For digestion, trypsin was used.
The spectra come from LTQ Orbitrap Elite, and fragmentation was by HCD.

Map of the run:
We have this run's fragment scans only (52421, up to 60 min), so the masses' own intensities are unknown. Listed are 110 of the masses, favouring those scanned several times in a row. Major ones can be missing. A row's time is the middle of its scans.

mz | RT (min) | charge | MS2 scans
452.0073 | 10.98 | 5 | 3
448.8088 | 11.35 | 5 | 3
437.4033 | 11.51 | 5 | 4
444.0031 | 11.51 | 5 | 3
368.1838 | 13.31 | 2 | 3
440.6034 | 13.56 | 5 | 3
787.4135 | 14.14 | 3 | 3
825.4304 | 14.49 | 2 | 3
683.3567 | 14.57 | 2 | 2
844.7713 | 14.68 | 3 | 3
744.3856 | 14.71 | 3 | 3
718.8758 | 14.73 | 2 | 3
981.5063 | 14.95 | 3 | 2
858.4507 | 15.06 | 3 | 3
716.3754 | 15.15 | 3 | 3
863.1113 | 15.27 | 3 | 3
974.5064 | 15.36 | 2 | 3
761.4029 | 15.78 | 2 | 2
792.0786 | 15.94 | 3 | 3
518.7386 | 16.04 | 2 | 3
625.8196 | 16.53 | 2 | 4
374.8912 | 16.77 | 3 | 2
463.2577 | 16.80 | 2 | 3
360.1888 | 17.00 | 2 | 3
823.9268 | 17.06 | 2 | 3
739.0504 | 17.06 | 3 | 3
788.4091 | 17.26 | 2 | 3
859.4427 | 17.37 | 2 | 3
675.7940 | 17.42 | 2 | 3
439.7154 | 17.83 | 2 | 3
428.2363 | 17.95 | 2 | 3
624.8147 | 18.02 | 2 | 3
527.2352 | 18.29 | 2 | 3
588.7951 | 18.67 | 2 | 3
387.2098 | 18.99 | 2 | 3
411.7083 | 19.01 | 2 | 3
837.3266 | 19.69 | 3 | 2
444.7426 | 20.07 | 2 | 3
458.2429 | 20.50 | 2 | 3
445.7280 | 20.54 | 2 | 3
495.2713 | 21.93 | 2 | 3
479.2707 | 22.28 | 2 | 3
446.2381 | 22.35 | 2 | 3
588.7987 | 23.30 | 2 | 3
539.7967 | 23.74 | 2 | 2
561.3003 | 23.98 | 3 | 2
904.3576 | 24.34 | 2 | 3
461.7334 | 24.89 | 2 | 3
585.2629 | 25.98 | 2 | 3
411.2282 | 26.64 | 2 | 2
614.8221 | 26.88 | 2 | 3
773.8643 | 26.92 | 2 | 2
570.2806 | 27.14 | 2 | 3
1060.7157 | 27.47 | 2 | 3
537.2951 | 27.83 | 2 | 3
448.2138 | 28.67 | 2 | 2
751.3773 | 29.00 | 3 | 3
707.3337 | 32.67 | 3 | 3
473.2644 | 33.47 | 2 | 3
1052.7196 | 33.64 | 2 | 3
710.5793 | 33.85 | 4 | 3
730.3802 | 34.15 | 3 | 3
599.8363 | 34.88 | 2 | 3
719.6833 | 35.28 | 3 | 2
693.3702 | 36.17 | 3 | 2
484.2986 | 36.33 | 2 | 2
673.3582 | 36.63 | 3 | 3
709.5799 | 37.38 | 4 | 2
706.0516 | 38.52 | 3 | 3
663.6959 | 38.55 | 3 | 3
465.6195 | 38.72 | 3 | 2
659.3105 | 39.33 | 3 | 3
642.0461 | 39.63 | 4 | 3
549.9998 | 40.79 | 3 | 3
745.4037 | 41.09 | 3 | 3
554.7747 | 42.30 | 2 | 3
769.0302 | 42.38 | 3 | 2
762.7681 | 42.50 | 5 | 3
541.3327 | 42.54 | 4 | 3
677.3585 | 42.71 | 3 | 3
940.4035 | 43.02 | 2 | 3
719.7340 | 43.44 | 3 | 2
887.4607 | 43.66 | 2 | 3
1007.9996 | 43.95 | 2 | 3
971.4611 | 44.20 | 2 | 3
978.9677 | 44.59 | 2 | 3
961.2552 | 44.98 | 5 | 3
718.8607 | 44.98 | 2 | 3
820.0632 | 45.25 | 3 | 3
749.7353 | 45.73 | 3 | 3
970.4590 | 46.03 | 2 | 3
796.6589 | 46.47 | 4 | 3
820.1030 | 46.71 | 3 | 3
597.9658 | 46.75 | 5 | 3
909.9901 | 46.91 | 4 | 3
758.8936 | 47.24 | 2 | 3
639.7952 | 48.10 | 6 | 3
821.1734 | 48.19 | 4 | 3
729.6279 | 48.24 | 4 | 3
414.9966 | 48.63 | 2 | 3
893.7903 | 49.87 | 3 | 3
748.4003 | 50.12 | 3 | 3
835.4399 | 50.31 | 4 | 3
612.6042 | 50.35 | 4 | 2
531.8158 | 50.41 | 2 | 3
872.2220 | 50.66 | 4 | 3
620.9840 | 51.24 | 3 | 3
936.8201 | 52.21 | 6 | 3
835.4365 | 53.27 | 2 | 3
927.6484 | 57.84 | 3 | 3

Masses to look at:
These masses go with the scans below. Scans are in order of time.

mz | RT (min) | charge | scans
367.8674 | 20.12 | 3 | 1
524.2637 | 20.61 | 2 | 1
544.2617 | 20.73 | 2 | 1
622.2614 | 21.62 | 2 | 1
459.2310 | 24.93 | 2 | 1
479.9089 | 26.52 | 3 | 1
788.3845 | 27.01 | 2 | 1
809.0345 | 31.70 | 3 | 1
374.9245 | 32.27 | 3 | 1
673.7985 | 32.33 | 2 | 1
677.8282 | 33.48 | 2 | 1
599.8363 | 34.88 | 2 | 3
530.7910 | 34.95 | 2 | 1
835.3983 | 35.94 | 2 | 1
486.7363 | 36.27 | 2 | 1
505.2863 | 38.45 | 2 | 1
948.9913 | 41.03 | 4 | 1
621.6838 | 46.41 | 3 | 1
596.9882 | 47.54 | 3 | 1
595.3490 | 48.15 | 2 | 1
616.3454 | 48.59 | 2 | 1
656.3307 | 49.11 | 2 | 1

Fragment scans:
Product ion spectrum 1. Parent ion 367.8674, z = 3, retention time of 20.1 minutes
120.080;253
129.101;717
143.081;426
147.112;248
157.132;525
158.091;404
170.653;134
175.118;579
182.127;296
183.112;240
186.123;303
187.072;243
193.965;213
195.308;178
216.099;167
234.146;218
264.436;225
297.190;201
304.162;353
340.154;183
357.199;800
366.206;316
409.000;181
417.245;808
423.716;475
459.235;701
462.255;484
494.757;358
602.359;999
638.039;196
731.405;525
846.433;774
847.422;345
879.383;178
Top candidate: LAADEGKLER [0.99]
Peak labels: 143.081 = internal-AA, 157.132 = a2, 158.091 = y1-NH3, 175.118 = y1, 186.123 = internal-GK, 187.072 = internal-AD, 304.162 = y2, 357.199 = y6-H2O^2, 366.206 = y6^2, 417.245 = y3, 423.716 = y7^2, 459.235 = y8^2, 494.757 = y9^2, 602.359 = y5, 731.405 = y6, 846.433 = y7

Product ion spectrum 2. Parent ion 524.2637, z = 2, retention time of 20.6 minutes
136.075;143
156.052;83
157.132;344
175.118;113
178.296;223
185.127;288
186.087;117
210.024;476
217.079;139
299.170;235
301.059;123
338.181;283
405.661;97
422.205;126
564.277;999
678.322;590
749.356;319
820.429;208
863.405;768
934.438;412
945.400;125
Top candidate: LANANPEYR [0.99]
Peak labels: 136.075 = imm. Y, 157.132 = a2, 175.118 = y1, 185.127 = b2, 186.087 = internal-AN, 299.170 = b3, 338.181 = y2, 564.277 = y4, 678.322 = y5, 749.356 = y6, 863.405 = y7, 934.438 = y8

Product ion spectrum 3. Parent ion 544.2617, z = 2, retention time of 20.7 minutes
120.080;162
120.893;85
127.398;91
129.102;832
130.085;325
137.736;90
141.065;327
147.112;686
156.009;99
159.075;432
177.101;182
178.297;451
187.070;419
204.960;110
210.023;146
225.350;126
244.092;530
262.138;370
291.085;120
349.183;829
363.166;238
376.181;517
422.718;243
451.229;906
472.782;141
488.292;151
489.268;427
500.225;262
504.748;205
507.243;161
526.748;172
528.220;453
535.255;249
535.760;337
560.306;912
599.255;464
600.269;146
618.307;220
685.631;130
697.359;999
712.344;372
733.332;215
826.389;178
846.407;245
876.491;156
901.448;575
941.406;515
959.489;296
Top candidate: GEGFHAINDK [0.99]
Peak labels: 120.080 = imm. F, 129.102 = y1-H2O, 130.085 = y1-NH3, 147.112 = y1, 159.075 = a2, 187.070 = b2, 244.092 = b3, 262.138 = y2, 349.183 = y6^2, 376.181 = y3, 422.718 = y7^2, 451.229 = y8^2, 489.268 = y4, 500.225 = a5, 528.220 = b5, 535.255 = prec-H2O^2, 560.306 = y5, 599.255 = b6, 697.359 = y6, 712.344 = b7, 826.389 = b8, 901.448 = y8, 941.406 = b9

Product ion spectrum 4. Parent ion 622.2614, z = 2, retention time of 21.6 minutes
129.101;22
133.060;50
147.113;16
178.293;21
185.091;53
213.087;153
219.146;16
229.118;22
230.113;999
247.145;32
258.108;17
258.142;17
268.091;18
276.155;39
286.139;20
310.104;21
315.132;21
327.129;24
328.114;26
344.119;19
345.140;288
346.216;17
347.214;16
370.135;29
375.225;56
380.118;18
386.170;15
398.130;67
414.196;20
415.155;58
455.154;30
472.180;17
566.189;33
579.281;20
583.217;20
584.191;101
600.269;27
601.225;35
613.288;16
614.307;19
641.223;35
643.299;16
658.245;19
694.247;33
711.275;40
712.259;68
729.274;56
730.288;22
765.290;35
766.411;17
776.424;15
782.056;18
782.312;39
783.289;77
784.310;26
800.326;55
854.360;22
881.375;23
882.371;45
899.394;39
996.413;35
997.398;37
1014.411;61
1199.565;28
Top candidate: GGDNAGEGAAVDPN [0.99]
Peak labels: 133.060 = y1, 213.087 = y2-NH3, 230.113 = y2, 258.108 = internal-AGE, 286.139 = internal-AVD, 315.132 = internal-AGEG, 327.129 = y3-H2O, 328.114 = y3-NH3, 344.119 = b4, 345.140 = y3, 398.130 = b5-NH3, 415.155 = b5, 455.154 = b6-NH3, 472.180 = b6, 583.217 = b7-H2O, 584.191 = b7-NH3, 601.225 = b7, 641.223 = b8-NH3, 643.299 = y7, 658.245 = b8, 711.275 = b9-H2O, 712.259 = b9-NH3, 729.274 = b9, 782.312 = b10-H2O, 783.289 = b10-NH3, 800.326 = b10, 881.375 = b11-H2O, 882.371 = b11-NH3, 899.394 = b11, 996.413 = b12-H2O, 997.398 = b12-NH3, 1014.411 = b12

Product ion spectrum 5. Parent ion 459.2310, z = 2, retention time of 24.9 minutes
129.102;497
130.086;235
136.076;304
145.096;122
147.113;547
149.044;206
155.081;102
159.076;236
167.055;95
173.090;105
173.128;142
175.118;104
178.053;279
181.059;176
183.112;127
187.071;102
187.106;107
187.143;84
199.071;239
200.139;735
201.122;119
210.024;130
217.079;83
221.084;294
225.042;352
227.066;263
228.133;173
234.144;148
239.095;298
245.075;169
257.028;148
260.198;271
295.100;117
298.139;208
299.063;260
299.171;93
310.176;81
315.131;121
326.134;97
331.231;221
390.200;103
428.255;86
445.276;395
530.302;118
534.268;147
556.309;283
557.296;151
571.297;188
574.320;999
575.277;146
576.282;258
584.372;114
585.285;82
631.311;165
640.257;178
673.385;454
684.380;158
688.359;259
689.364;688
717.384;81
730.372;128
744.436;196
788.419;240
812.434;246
Top candidate: EDVENALK [0.99]
Peak labels: 129.102 = y1-H2O, 130.086 = y1-NH3, 147.113 = y1, 217.079 = a2, 227.066 = b2-H2O, 245.075 = b2, 260.198 = y2, 299.171 = internal-NAL, 315.131 = internal-ENA, 326.134 = b3-H2O, 331.231 = y3, 428.255 = y4-NH3, 445.276 = y4, 556.309 = y5-H2O, 557.296 = y5-NH3, 574.320 = y5, 640.257 = b6-H2O, 673.385 = y6, 788.419 = y7

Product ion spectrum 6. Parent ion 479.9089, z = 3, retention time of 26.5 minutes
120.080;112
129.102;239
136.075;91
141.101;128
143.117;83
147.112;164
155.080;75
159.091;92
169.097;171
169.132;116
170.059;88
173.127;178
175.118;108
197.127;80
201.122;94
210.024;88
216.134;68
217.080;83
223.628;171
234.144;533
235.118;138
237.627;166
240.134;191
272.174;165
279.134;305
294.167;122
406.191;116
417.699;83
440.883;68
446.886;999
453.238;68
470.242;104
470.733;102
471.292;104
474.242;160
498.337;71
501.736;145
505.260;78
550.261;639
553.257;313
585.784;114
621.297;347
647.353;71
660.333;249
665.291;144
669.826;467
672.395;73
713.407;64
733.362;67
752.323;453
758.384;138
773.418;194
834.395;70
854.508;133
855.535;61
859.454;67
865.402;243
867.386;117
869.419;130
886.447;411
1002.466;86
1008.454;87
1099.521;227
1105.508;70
Top candidate: VPAAPHLSC[+57.0215]VGDSK [0.99]
Peak labels: 129.102 = y1-H2O, 147.112 = y1, 169.132 = a2, 197.127 = b2, 216.134 = y2-H2O, 234.144 = y2, 240.134 = internal-PAA, 406.191 = y4, 446.886 = y13^3, 474.242 = internal-PAAPH, 501.736 = y9^2, 505.260 = y5, 550.261 = y10^2, 585.784 = y11^2, 621.297 = y12^2, 665.291 = y6, 669.826 = y13^2, 752.323 = y7, 773.418 = b8, 865.402 = y8, 1002.466 = y9, 1099.521 = y10

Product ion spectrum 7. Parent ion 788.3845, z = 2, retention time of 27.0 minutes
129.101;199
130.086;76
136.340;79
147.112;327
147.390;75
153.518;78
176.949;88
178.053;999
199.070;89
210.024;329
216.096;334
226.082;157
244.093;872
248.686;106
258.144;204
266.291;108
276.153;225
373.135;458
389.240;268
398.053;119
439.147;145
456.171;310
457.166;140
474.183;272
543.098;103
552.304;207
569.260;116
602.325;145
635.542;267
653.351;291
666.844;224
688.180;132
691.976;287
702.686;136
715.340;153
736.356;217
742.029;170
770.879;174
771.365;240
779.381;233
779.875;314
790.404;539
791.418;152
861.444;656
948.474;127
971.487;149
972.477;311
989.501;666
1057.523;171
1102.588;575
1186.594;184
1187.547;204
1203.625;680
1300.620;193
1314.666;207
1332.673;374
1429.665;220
Top candidate: NEETLQAHTYLEK [0.99]
Peak labels: 129.101 = y1-H2O, 130.086 = y1-NH3, 147.112 = y1, 216.096 = a2, 226.082 = b2-H2O, 244.093 = b2, 258.144 = y2-H2O, 276.153 = y2, 373.135 = b3, 389.240 = y3, 456.171 = b4-H2O, 474.183 = b4, 552.304 = y4, 569.260 = b5-H2O, 602.325 = y10^2, 653.351 = y5, 666.844 = y11^2, 715.340 = b6, 779.381 = prec-H2O^2, 779.875 = prec-NH3^2, 790.404 = y6, 861.444 = y7, 971.487 = y8-H2O, 972.477 = y8-NH3, 989.501 = y8, 1102.588 = y9, 1186.594 = y10-NH3, 1187.547 = b10, 1203.625 = y10, 1300.620 = b11, 1314.666 = y11-H2O, 1332.673 = y11, 1429.665 = b12

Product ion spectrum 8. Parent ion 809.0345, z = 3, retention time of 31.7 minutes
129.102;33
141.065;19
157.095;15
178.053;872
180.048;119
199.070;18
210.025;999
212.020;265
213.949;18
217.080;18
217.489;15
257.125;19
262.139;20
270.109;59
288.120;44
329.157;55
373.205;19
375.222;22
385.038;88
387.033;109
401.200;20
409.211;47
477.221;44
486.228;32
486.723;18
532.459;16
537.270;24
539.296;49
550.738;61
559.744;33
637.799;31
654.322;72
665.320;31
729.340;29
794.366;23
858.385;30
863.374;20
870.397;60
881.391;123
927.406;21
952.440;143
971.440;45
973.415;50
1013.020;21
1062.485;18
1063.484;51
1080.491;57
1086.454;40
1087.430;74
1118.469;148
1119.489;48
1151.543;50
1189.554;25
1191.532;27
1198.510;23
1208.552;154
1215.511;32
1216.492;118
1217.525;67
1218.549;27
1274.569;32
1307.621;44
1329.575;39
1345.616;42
Top candidate: RGDPLDTDTM[+15.9949]VGAQASEQQFDK [0.99]
Peak labels: 129.102 = y1-H2O, 257.125 = internal-GAQ, 262.139 = y2, 270.109 = internal-GDP, 288.120 = internal-ASE, 329.157 = b3, 409.211 = y3, 477.221 = b9-H2O^2, 486.228 = b9^2, 537.270 = y4, 539.296 = b5, 550.738 = b10-H2O^2, 559.744 = b10^2, 637.799 = b12^2, 654.322 = b6, 665.320 = y5, 794.366 = y6, 863.374 = y7-H2O, 870.397 = b8, 881.391 = y7, 952.440 = y8, 971.440 = b9, 1062.485 = y9-H2O, 1063.484 = y9-NH3, 1080.491 = y9, 1118.469 = b10, 1151.543 = y10, 1189.554 = a11, 1191.532 = y11-NH3, 1208.552 = y11, 1217.525 = b11, 1274.569 = b12, 1307.621 = y12, 1345.616 = b13

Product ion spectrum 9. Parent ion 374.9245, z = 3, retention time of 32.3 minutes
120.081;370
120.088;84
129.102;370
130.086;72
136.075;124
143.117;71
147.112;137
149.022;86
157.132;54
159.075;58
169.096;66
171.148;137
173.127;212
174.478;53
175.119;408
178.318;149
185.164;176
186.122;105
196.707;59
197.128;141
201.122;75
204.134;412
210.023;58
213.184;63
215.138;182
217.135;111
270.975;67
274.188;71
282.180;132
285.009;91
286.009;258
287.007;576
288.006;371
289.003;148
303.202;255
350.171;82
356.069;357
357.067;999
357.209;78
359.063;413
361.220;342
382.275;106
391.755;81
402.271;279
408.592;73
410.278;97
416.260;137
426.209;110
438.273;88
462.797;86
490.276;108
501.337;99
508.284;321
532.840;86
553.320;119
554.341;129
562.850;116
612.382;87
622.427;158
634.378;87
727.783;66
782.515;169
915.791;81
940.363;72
Top candidate: VIKPALVVVGK [0.99]
Peak labels: 129.102 = y1-H2O, 130.086 = y1-NH3, 147.112 = y1, 185.164 = a2, 186.122 = y2-H2O, 204.134 = y2, 303.202 = y3, 391.755 = y8^2, 402.271 = y4, 501.337 = y5, 622.427 = b6, 782.515 = y8

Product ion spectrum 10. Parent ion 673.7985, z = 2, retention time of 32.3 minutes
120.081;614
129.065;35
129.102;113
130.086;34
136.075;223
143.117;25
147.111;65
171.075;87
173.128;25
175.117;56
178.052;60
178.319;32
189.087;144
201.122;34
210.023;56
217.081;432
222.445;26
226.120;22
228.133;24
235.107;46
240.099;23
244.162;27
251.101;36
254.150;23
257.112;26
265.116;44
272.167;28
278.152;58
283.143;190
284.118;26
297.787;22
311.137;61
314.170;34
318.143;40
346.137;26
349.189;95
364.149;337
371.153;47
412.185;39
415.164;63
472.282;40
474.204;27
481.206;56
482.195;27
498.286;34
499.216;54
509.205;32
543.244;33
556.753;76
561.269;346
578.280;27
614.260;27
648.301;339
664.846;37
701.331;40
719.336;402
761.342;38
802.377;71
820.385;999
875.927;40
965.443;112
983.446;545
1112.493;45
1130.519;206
Top candidate: TDFYTASPDAMK [0.99]
Peak labels: 120.081 = imm. F, 129.102 = y1-H2O, 130.086 = y1-NH3, 136.075 = imm. Y, 147.111 = y1, 189.087 = a2, 217.081 = b2, 265.116 = internal-YT, 278.152 = y2, 283.143 = internal-FY-CO, 311.137 = internal-FY, 346.137 = b3-H2O, 349.189 = y3, 364.149 = b3, 371.153 = internal-ASPD, 412.185 = internal-FYT, 415.164 = internal-PDAM, 509.205 = b4-H2O, 556.753 = y10-H2O^2, 561.269 = y5, 648.301 = y6, 701.331 = y7-H2O, 719.336 = y7, 802.377 = y8-H2O, 820.385 = y8, 965.443 = y9-H2O, 983.446 = y9, 1130.519 = y10

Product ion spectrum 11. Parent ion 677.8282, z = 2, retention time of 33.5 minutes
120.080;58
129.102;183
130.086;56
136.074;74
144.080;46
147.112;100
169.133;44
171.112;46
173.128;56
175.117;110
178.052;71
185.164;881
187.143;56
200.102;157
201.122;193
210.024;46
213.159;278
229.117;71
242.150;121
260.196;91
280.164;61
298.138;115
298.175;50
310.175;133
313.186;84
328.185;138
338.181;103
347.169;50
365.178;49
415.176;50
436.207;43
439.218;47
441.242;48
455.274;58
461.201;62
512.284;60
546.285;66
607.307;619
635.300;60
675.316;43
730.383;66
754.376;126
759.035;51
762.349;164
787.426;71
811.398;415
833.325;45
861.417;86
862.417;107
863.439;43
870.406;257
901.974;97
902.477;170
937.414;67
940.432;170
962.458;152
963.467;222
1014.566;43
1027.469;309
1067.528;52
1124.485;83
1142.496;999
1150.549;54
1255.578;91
Top candidate: VIDSEGFPAEYK [0.99]
Peak labels: 120.080 = imm. F, 129.102 = y1-H2O, 130.086 = y1-NH3, 136.074 = imm. Y, 147.112 = y1, 185.164 = a2, 201.122 = internal-ID-CO, 213.159 = b2, 229.117 = internal-ID, 298.138 = internal-PAE, 310.175 = y2, 328.185 = b3, 439.218 = y3, 461.201 = internal-PAEY, 607.307 = y5, 754.376 = y6, 811.398 = y7, 940.432 = y8, 1027.469 = y9, 1124.485 = y10-H2O, 1142.496 = y10, 1255.578 = y11

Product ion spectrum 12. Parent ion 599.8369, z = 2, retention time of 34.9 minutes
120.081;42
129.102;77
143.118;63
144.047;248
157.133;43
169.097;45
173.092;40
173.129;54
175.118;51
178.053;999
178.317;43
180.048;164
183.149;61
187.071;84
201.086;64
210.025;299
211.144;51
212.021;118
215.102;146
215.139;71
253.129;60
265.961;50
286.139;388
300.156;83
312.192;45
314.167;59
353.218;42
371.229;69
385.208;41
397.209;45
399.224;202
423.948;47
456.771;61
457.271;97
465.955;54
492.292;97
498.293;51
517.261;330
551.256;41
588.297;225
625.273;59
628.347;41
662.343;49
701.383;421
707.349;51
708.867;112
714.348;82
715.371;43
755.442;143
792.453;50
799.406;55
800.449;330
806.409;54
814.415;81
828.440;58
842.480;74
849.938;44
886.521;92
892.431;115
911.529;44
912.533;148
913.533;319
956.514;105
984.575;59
Top candidate: VN[+0.9840]AIVIAPADSK [0.98]
Peak labels: 129.102 = y1-H2O, 215.102 = b2, 286.139 = b3, 300.156 = internal-N[+0.9840]AI, 353.218 = internal-IAPA, 371.229 = a4, 399.224 = b4, 457.271 = y9^2, 498.293 = b5, 517.261 = y5, 588.297 = y6, 701.383 = y7, 800.449 = y8, 913.533 = y9, 984.575 = y10

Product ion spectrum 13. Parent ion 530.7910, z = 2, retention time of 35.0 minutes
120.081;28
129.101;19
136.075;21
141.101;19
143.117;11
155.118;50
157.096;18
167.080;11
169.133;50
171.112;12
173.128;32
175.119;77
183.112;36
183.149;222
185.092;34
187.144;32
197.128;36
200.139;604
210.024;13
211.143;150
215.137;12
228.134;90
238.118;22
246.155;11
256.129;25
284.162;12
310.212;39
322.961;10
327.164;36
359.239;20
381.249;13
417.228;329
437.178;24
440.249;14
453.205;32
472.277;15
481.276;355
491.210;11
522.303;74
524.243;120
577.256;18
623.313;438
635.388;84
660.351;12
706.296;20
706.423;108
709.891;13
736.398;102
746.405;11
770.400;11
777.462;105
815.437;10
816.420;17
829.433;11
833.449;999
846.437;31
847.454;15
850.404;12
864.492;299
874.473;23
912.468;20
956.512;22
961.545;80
Top candidate: NIPIVAYDR [0.99]
Peak labels: 136.075 = imm. Y, 143.117 = internal-VA-CO, 171.112 = internal-VA, 175.119 = y1, 183.149 = internal-IP-CO, 200.139 = a2, 211.143 = internal-IP, 228.134 = b2, 310.212 = internal-PIV, 381.249 = internal-PIVA, 417.228 = y7^2, 453.205 = y3, 524.243 = y4, 623.313 = y5, 736.398 = y6, 815.437 = y7-H2O, 816.420 = y7-NH3, 833.449 = y7

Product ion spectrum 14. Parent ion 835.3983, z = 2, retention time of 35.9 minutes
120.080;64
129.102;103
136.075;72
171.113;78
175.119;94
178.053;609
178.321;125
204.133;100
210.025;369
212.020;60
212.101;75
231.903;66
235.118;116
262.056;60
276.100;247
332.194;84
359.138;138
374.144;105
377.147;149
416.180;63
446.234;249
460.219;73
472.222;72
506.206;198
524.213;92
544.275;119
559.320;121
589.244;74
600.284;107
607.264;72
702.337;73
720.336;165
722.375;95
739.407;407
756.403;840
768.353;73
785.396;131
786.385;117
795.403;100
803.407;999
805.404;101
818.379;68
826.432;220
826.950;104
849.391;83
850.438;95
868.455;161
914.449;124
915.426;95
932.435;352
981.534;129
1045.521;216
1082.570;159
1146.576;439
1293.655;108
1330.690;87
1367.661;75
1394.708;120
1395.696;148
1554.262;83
Top candidate: AGM[+15.9949]TFTIEPM[+15.9949]INQGK [0.99]
Peak labels: 120.080 = imm. F, 129.102 = y1-H2O, 204.133 = y2, 212.101 = b3-CH4SO, 276.100 = b3, 332.194 = y3, 359.138 = b4-H2O, 377.147 = b4, 446.234 = y4, 460.219 = b5-CH4SO, 472.222 = internal-PM[+15.9949]IN, 506.206 = b5-H2O, 524.213 = b5, 559.320 = y5, 607.264 = b6-H2O, 720.336 = b7-H2O, 739.407 = y7-CH4SO, 786.385 = y7-NH3, 803.407 = y7, 849.391 = b8-H2O, 914.449 = y8-H2O, 915.426 = y8-NH3, 932.435 = y8, 981.534 = y9-CH4SO, 1045.521 = y9, 1146.576 = y10, 1293.655 = y11, 1330.690 = y12-CH4SO, 1394.708 = y12

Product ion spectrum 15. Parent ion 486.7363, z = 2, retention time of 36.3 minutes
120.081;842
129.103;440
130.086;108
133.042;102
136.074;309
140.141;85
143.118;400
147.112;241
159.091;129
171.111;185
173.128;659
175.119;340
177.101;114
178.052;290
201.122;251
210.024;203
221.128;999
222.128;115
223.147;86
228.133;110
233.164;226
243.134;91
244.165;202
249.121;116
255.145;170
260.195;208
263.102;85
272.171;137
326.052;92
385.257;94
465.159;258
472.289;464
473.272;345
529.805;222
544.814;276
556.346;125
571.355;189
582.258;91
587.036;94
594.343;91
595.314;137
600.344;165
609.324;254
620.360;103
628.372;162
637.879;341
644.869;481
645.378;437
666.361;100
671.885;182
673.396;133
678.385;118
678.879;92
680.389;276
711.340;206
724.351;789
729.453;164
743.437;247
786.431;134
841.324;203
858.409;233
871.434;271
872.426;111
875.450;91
Top candidate: TFDSFDIK [0.95]
Peak labels: 120.081 = imm. F, 129.103 = y1-H2O, 130.086 = y1-NH3, 147.112 = y1, 221.128 = a2, 249.121 = b2, 260.195 = y2, 465.159 = internal-DSFD, 609.324 = y5, 724.351 = y6, 871.434 = y7

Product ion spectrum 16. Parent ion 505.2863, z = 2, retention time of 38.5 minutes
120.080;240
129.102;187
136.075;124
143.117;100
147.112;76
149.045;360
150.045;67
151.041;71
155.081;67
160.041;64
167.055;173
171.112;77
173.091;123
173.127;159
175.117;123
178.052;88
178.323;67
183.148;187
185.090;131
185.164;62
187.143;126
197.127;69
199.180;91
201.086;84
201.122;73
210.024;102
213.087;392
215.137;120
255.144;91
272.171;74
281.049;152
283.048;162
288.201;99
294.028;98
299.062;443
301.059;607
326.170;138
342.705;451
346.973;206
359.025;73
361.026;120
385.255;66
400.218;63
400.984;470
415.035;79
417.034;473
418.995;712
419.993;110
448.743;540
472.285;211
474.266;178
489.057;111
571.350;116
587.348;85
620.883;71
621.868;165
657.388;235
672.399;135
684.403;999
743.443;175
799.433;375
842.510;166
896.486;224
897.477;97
Top candidate: LPDPIGEIR [0.99]
Peak labels: 175.117 = y1, 183.148 = a2, 288.201 = y2, 326.170 = b3, 342.705 = y6^2, 400.218 = y7^2, 448.743 = y8^2, 474.266 = y4, 587.348 = y5, 684.403 = y6, 799.433 = y7, 896.486 = y8

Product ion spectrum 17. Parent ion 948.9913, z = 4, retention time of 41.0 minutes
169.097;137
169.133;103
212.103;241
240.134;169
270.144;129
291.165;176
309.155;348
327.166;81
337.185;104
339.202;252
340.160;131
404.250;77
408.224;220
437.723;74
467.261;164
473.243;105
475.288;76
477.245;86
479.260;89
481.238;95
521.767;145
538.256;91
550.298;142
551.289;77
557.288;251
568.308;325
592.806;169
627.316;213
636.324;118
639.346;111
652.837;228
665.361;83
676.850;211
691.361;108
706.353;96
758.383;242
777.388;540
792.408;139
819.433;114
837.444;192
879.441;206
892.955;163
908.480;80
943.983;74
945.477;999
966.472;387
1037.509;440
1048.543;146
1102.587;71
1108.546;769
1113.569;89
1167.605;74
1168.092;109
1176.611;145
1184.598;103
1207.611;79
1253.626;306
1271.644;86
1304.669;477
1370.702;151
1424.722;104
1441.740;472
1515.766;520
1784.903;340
Top candidate: NPQPTPAAPAPAASVAPIQQTPATPNPVAASSTSEALSGK [0.98]
Peak labels: 169.097 = internal-PA, 212.103 = b2, 240.134 = internal-PAA, 270.144 = internal-TPA, 291.165 = y3, 309.155 = internal-PNP, 327.166 = internal-QPT, 337.185 = internal-PAAP, 339.202 = internal-PIQ, 340.160 = b3, 404.250 = y4, 408.224 = internal-PNPV, 467.261 = internal-PIQQ, 475.288 = y5, 479.260 = internal-PNPVA, 481.238 = internal-PATPN, 538.256 = b5, 550.298 = internal-PNPVAA, 568.308 = internal-PIQQT, 652.837 = y14^2, 665.361 = internal-PIQQTP, 691.361 = y7, 706.353 = b7, 758.383 = y16^2, 777.388 = b8, 792.408 = y8, 879.441 = y9, 892.955 = y19^2, 945.477 = b10, 966.472 = y10, 1037.509 = y11, 1108.546 = y12, 1113.569 = b12, 1167.605 = y24-H2O^2, 1168.092 = y24-NH3^2, 1176.611 = y24^2, 1184.598 = b13, 1207.611 = y13, 1253.626 = b14-H2O, 1271.644 = b14, 1304.669 = y14, 1370.702 = b15, 1424.722 = y30^2, 1441.740 = b16, 1515.766 = y16, 1784.903 = y19

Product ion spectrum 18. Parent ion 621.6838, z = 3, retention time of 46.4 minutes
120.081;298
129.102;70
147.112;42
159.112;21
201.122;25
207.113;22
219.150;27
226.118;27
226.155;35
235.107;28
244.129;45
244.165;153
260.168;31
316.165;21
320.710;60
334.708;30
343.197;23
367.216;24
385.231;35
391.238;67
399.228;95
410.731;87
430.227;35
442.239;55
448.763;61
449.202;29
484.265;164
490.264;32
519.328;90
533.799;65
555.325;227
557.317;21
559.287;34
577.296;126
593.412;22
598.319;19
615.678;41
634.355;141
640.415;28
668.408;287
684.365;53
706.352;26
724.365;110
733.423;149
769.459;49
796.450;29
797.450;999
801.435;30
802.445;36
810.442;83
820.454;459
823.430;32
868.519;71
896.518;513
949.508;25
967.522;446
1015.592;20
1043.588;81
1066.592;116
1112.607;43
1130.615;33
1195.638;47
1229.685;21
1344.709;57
Top candidate: unknown

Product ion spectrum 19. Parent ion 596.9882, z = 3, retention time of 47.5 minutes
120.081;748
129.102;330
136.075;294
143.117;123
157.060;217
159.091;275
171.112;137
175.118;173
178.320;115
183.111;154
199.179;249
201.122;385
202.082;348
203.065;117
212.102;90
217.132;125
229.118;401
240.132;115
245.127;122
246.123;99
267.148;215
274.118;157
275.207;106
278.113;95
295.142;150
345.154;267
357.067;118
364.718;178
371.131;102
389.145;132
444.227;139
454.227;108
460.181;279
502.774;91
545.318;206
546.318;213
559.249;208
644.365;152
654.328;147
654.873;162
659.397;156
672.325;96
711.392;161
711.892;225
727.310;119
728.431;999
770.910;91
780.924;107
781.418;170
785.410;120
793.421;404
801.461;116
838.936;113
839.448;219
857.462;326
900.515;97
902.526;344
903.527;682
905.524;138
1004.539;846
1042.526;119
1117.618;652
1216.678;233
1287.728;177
Top candidate: IDSWAVLFEPENLKK [0.95]
Peak labels: 120.081 = imm. F, 129.102 = y1-H2O, 143.117 = internal-AV-CO, 159.091 = imm. W, 171.112 = internal-AV, 201.122 = a2, 203.065 = internal-DS, 229.118 = b2, 246.123 = internal-SW-CO, 274.118 = internal-SW, 275.207 = y2, 345.154 = internal-SWA, 364.718 = y6^2, 371.131 = internal-DSW-H2O, 389.145 = internal-DSW, 444.227 = internal-SWAV, 454.227 = internal-PENL, 460.181 = internal-DSWA, 502.774 = y8^2, 644.365 = y11^2, 654.328 = b6-H2O, 672.325 = b6, 711.392 = y6-NH3, 728.431 = y6, 780.924 = y13^2, 785.410 = b7, 839.448 = y7-H2O, 857.462 = y7, 1004.539 = y8, 1117.618 = y9, 1216.678 = y10, 1287.728 = y11

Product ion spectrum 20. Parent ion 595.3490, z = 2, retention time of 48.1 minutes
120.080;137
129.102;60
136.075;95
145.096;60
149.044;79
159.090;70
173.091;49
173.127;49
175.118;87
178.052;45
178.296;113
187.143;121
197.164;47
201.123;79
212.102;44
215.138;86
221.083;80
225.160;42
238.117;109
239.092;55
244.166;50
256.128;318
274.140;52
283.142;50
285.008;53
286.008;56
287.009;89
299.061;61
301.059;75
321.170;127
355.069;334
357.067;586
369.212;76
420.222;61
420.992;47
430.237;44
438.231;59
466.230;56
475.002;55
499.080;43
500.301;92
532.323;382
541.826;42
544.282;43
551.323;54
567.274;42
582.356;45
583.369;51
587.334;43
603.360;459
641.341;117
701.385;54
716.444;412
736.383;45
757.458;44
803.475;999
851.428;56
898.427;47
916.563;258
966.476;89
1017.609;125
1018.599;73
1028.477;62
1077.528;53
Top candidate: ATTLSLAPLFR [0.99]
Peak labels: 120.080 = imm. F, 145.096 = a2, 173.091 = b2, 173.127 = internal-LS-CO, 175.118 = y1, 187.143 = internal-TL-CO, 201.123 = internal-LS, 215.138 = internal-TL, 256.128 = b3-H2O, 274.140 = b3, 369.212 = b4-H2O, 500.301 = y9-H2O^2, 532.323 = y4, 551.323 = y10-NH3^2, 587.334 = b6, 603.360 = y5, 716.444 = y6, 803.475 = y7, 916.563 = y8, 1017.609 = y9

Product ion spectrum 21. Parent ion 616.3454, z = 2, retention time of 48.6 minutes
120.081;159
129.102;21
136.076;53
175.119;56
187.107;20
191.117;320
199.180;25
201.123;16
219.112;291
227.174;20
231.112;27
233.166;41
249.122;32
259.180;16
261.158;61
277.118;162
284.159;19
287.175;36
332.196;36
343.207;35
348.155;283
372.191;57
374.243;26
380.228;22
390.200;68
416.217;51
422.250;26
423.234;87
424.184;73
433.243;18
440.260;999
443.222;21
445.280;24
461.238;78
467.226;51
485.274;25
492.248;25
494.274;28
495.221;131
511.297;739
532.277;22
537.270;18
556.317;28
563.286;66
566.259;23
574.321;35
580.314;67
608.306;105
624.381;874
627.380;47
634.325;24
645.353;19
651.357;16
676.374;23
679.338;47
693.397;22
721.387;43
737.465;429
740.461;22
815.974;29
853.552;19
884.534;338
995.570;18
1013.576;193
Top candidate: AFEFLLAPPAR [0.99]
Peak labels: 120.081 = imm. F, 175.119 = y1, 191.117 = a2, 199.180 = internal-LL-CO, 219.112 = b2, 227.174 = internal-LL, 233.166 = internal-FL-CO, 249.122 = internal-FE-CO, 261.158 = internal-FL, 277.118 = internal-FE, 343.207 = y3, 348.155 = b3, 372.191 = internal-EFL-H2O, 374.243 = internal-FLL, 390.200 = internal-EFL, 422.250 = y4-H2O, 423.234 = y4-NH3, 424.184 = internal-FEF, 440.260 = y4, 445.280 = internal-FLLA, 467.226 = a4, 494.274 = y5-NH3, 495.221 = b4, 511.297 = y5, 537.270 = internal-FEFL, 580.314 = a5, 608.306 = b5, 624.381 = y6, 693.397 = a6, 721.387 = b6, 737.465 = y7, 884.534 = y8, 995.570 = y9-H2O, 1013.576 = y9

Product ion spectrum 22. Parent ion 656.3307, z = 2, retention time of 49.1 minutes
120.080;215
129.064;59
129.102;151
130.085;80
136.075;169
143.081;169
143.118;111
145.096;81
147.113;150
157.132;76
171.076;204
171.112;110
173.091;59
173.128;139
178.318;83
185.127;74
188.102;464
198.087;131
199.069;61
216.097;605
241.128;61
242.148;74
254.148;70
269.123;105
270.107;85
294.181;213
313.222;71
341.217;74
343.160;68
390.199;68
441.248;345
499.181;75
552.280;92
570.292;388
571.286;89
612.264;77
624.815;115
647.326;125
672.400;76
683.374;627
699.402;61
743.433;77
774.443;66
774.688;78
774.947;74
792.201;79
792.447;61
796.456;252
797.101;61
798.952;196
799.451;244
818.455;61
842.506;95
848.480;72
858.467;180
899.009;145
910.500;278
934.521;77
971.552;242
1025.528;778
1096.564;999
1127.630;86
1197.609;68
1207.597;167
Top candidate: NTADNIIEFFK [0.99]
Peak labels: 120.080 = imm. F, 129.102 = y1-H2O, 130.085 = y1-NH3, 145.096 = internal-TA-CO, 147.113 = y1, 173.091 = internal-TA, 188.102 = a2, 198.087 = b2-H2O, 199.069 = b2-NH3, 216.097 = b2, 269.123 = b3-H2O, 270.107 = b3-NH3, 294.181 = y2, 341.217 = internal-NII, 343.160 = internal-DNI, 390.199 = internal-IEF, 441.248 = y3, 499.181 = b5-NH3, 552.280 = y4-H2O, 570.292 = y4, 612.264 = b6-NH3, 647.326 = prec-H2O^2, 683.374 = y5, 796.456 = y6, 910.500 = y7, 1025.528 = y8, 1096.564 = y9, 1197.609 = y10

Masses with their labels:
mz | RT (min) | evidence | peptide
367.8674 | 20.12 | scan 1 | LAADEGKLER
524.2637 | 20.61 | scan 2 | LANANPEYR
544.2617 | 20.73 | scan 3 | GEGFHAINDK
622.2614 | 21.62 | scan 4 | GGDNAGEGAAVDPN
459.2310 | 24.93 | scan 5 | EDVENALK
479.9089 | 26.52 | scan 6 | VPAAPHLSC[+57.0215]VGDSK
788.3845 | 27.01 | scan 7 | NEETLQAHTYLEK
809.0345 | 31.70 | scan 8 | RGDPLDTDTM[+15.9949]VGAQASEQQFDK
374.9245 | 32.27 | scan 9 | VIKPALVVVGK
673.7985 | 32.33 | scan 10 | TDFYTASPDAMK
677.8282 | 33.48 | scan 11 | VIDSEGFPAEYK
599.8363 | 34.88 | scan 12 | VN[+0.9840]AIVIAPADSK
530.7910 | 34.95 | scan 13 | NIPIVAYDR
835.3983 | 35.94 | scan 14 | AGM[+15.9949]TFTIEPM[+15.9949]INQGK
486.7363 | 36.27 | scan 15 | TFDSFDIK
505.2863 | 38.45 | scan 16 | LPDPIGEIR
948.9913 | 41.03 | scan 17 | NPQPTPAAPAPAASVAPIQQTPATPNPVAASSTSEALSGK
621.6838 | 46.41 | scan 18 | no label
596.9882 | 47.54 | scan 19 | IDSWAVLFEPENLKK
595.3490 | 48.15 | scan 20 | ATTLSLAPLFR
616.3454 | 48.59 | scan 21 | AFEFLLAPPAR
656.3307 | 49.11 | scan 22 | NTADNIIEFFK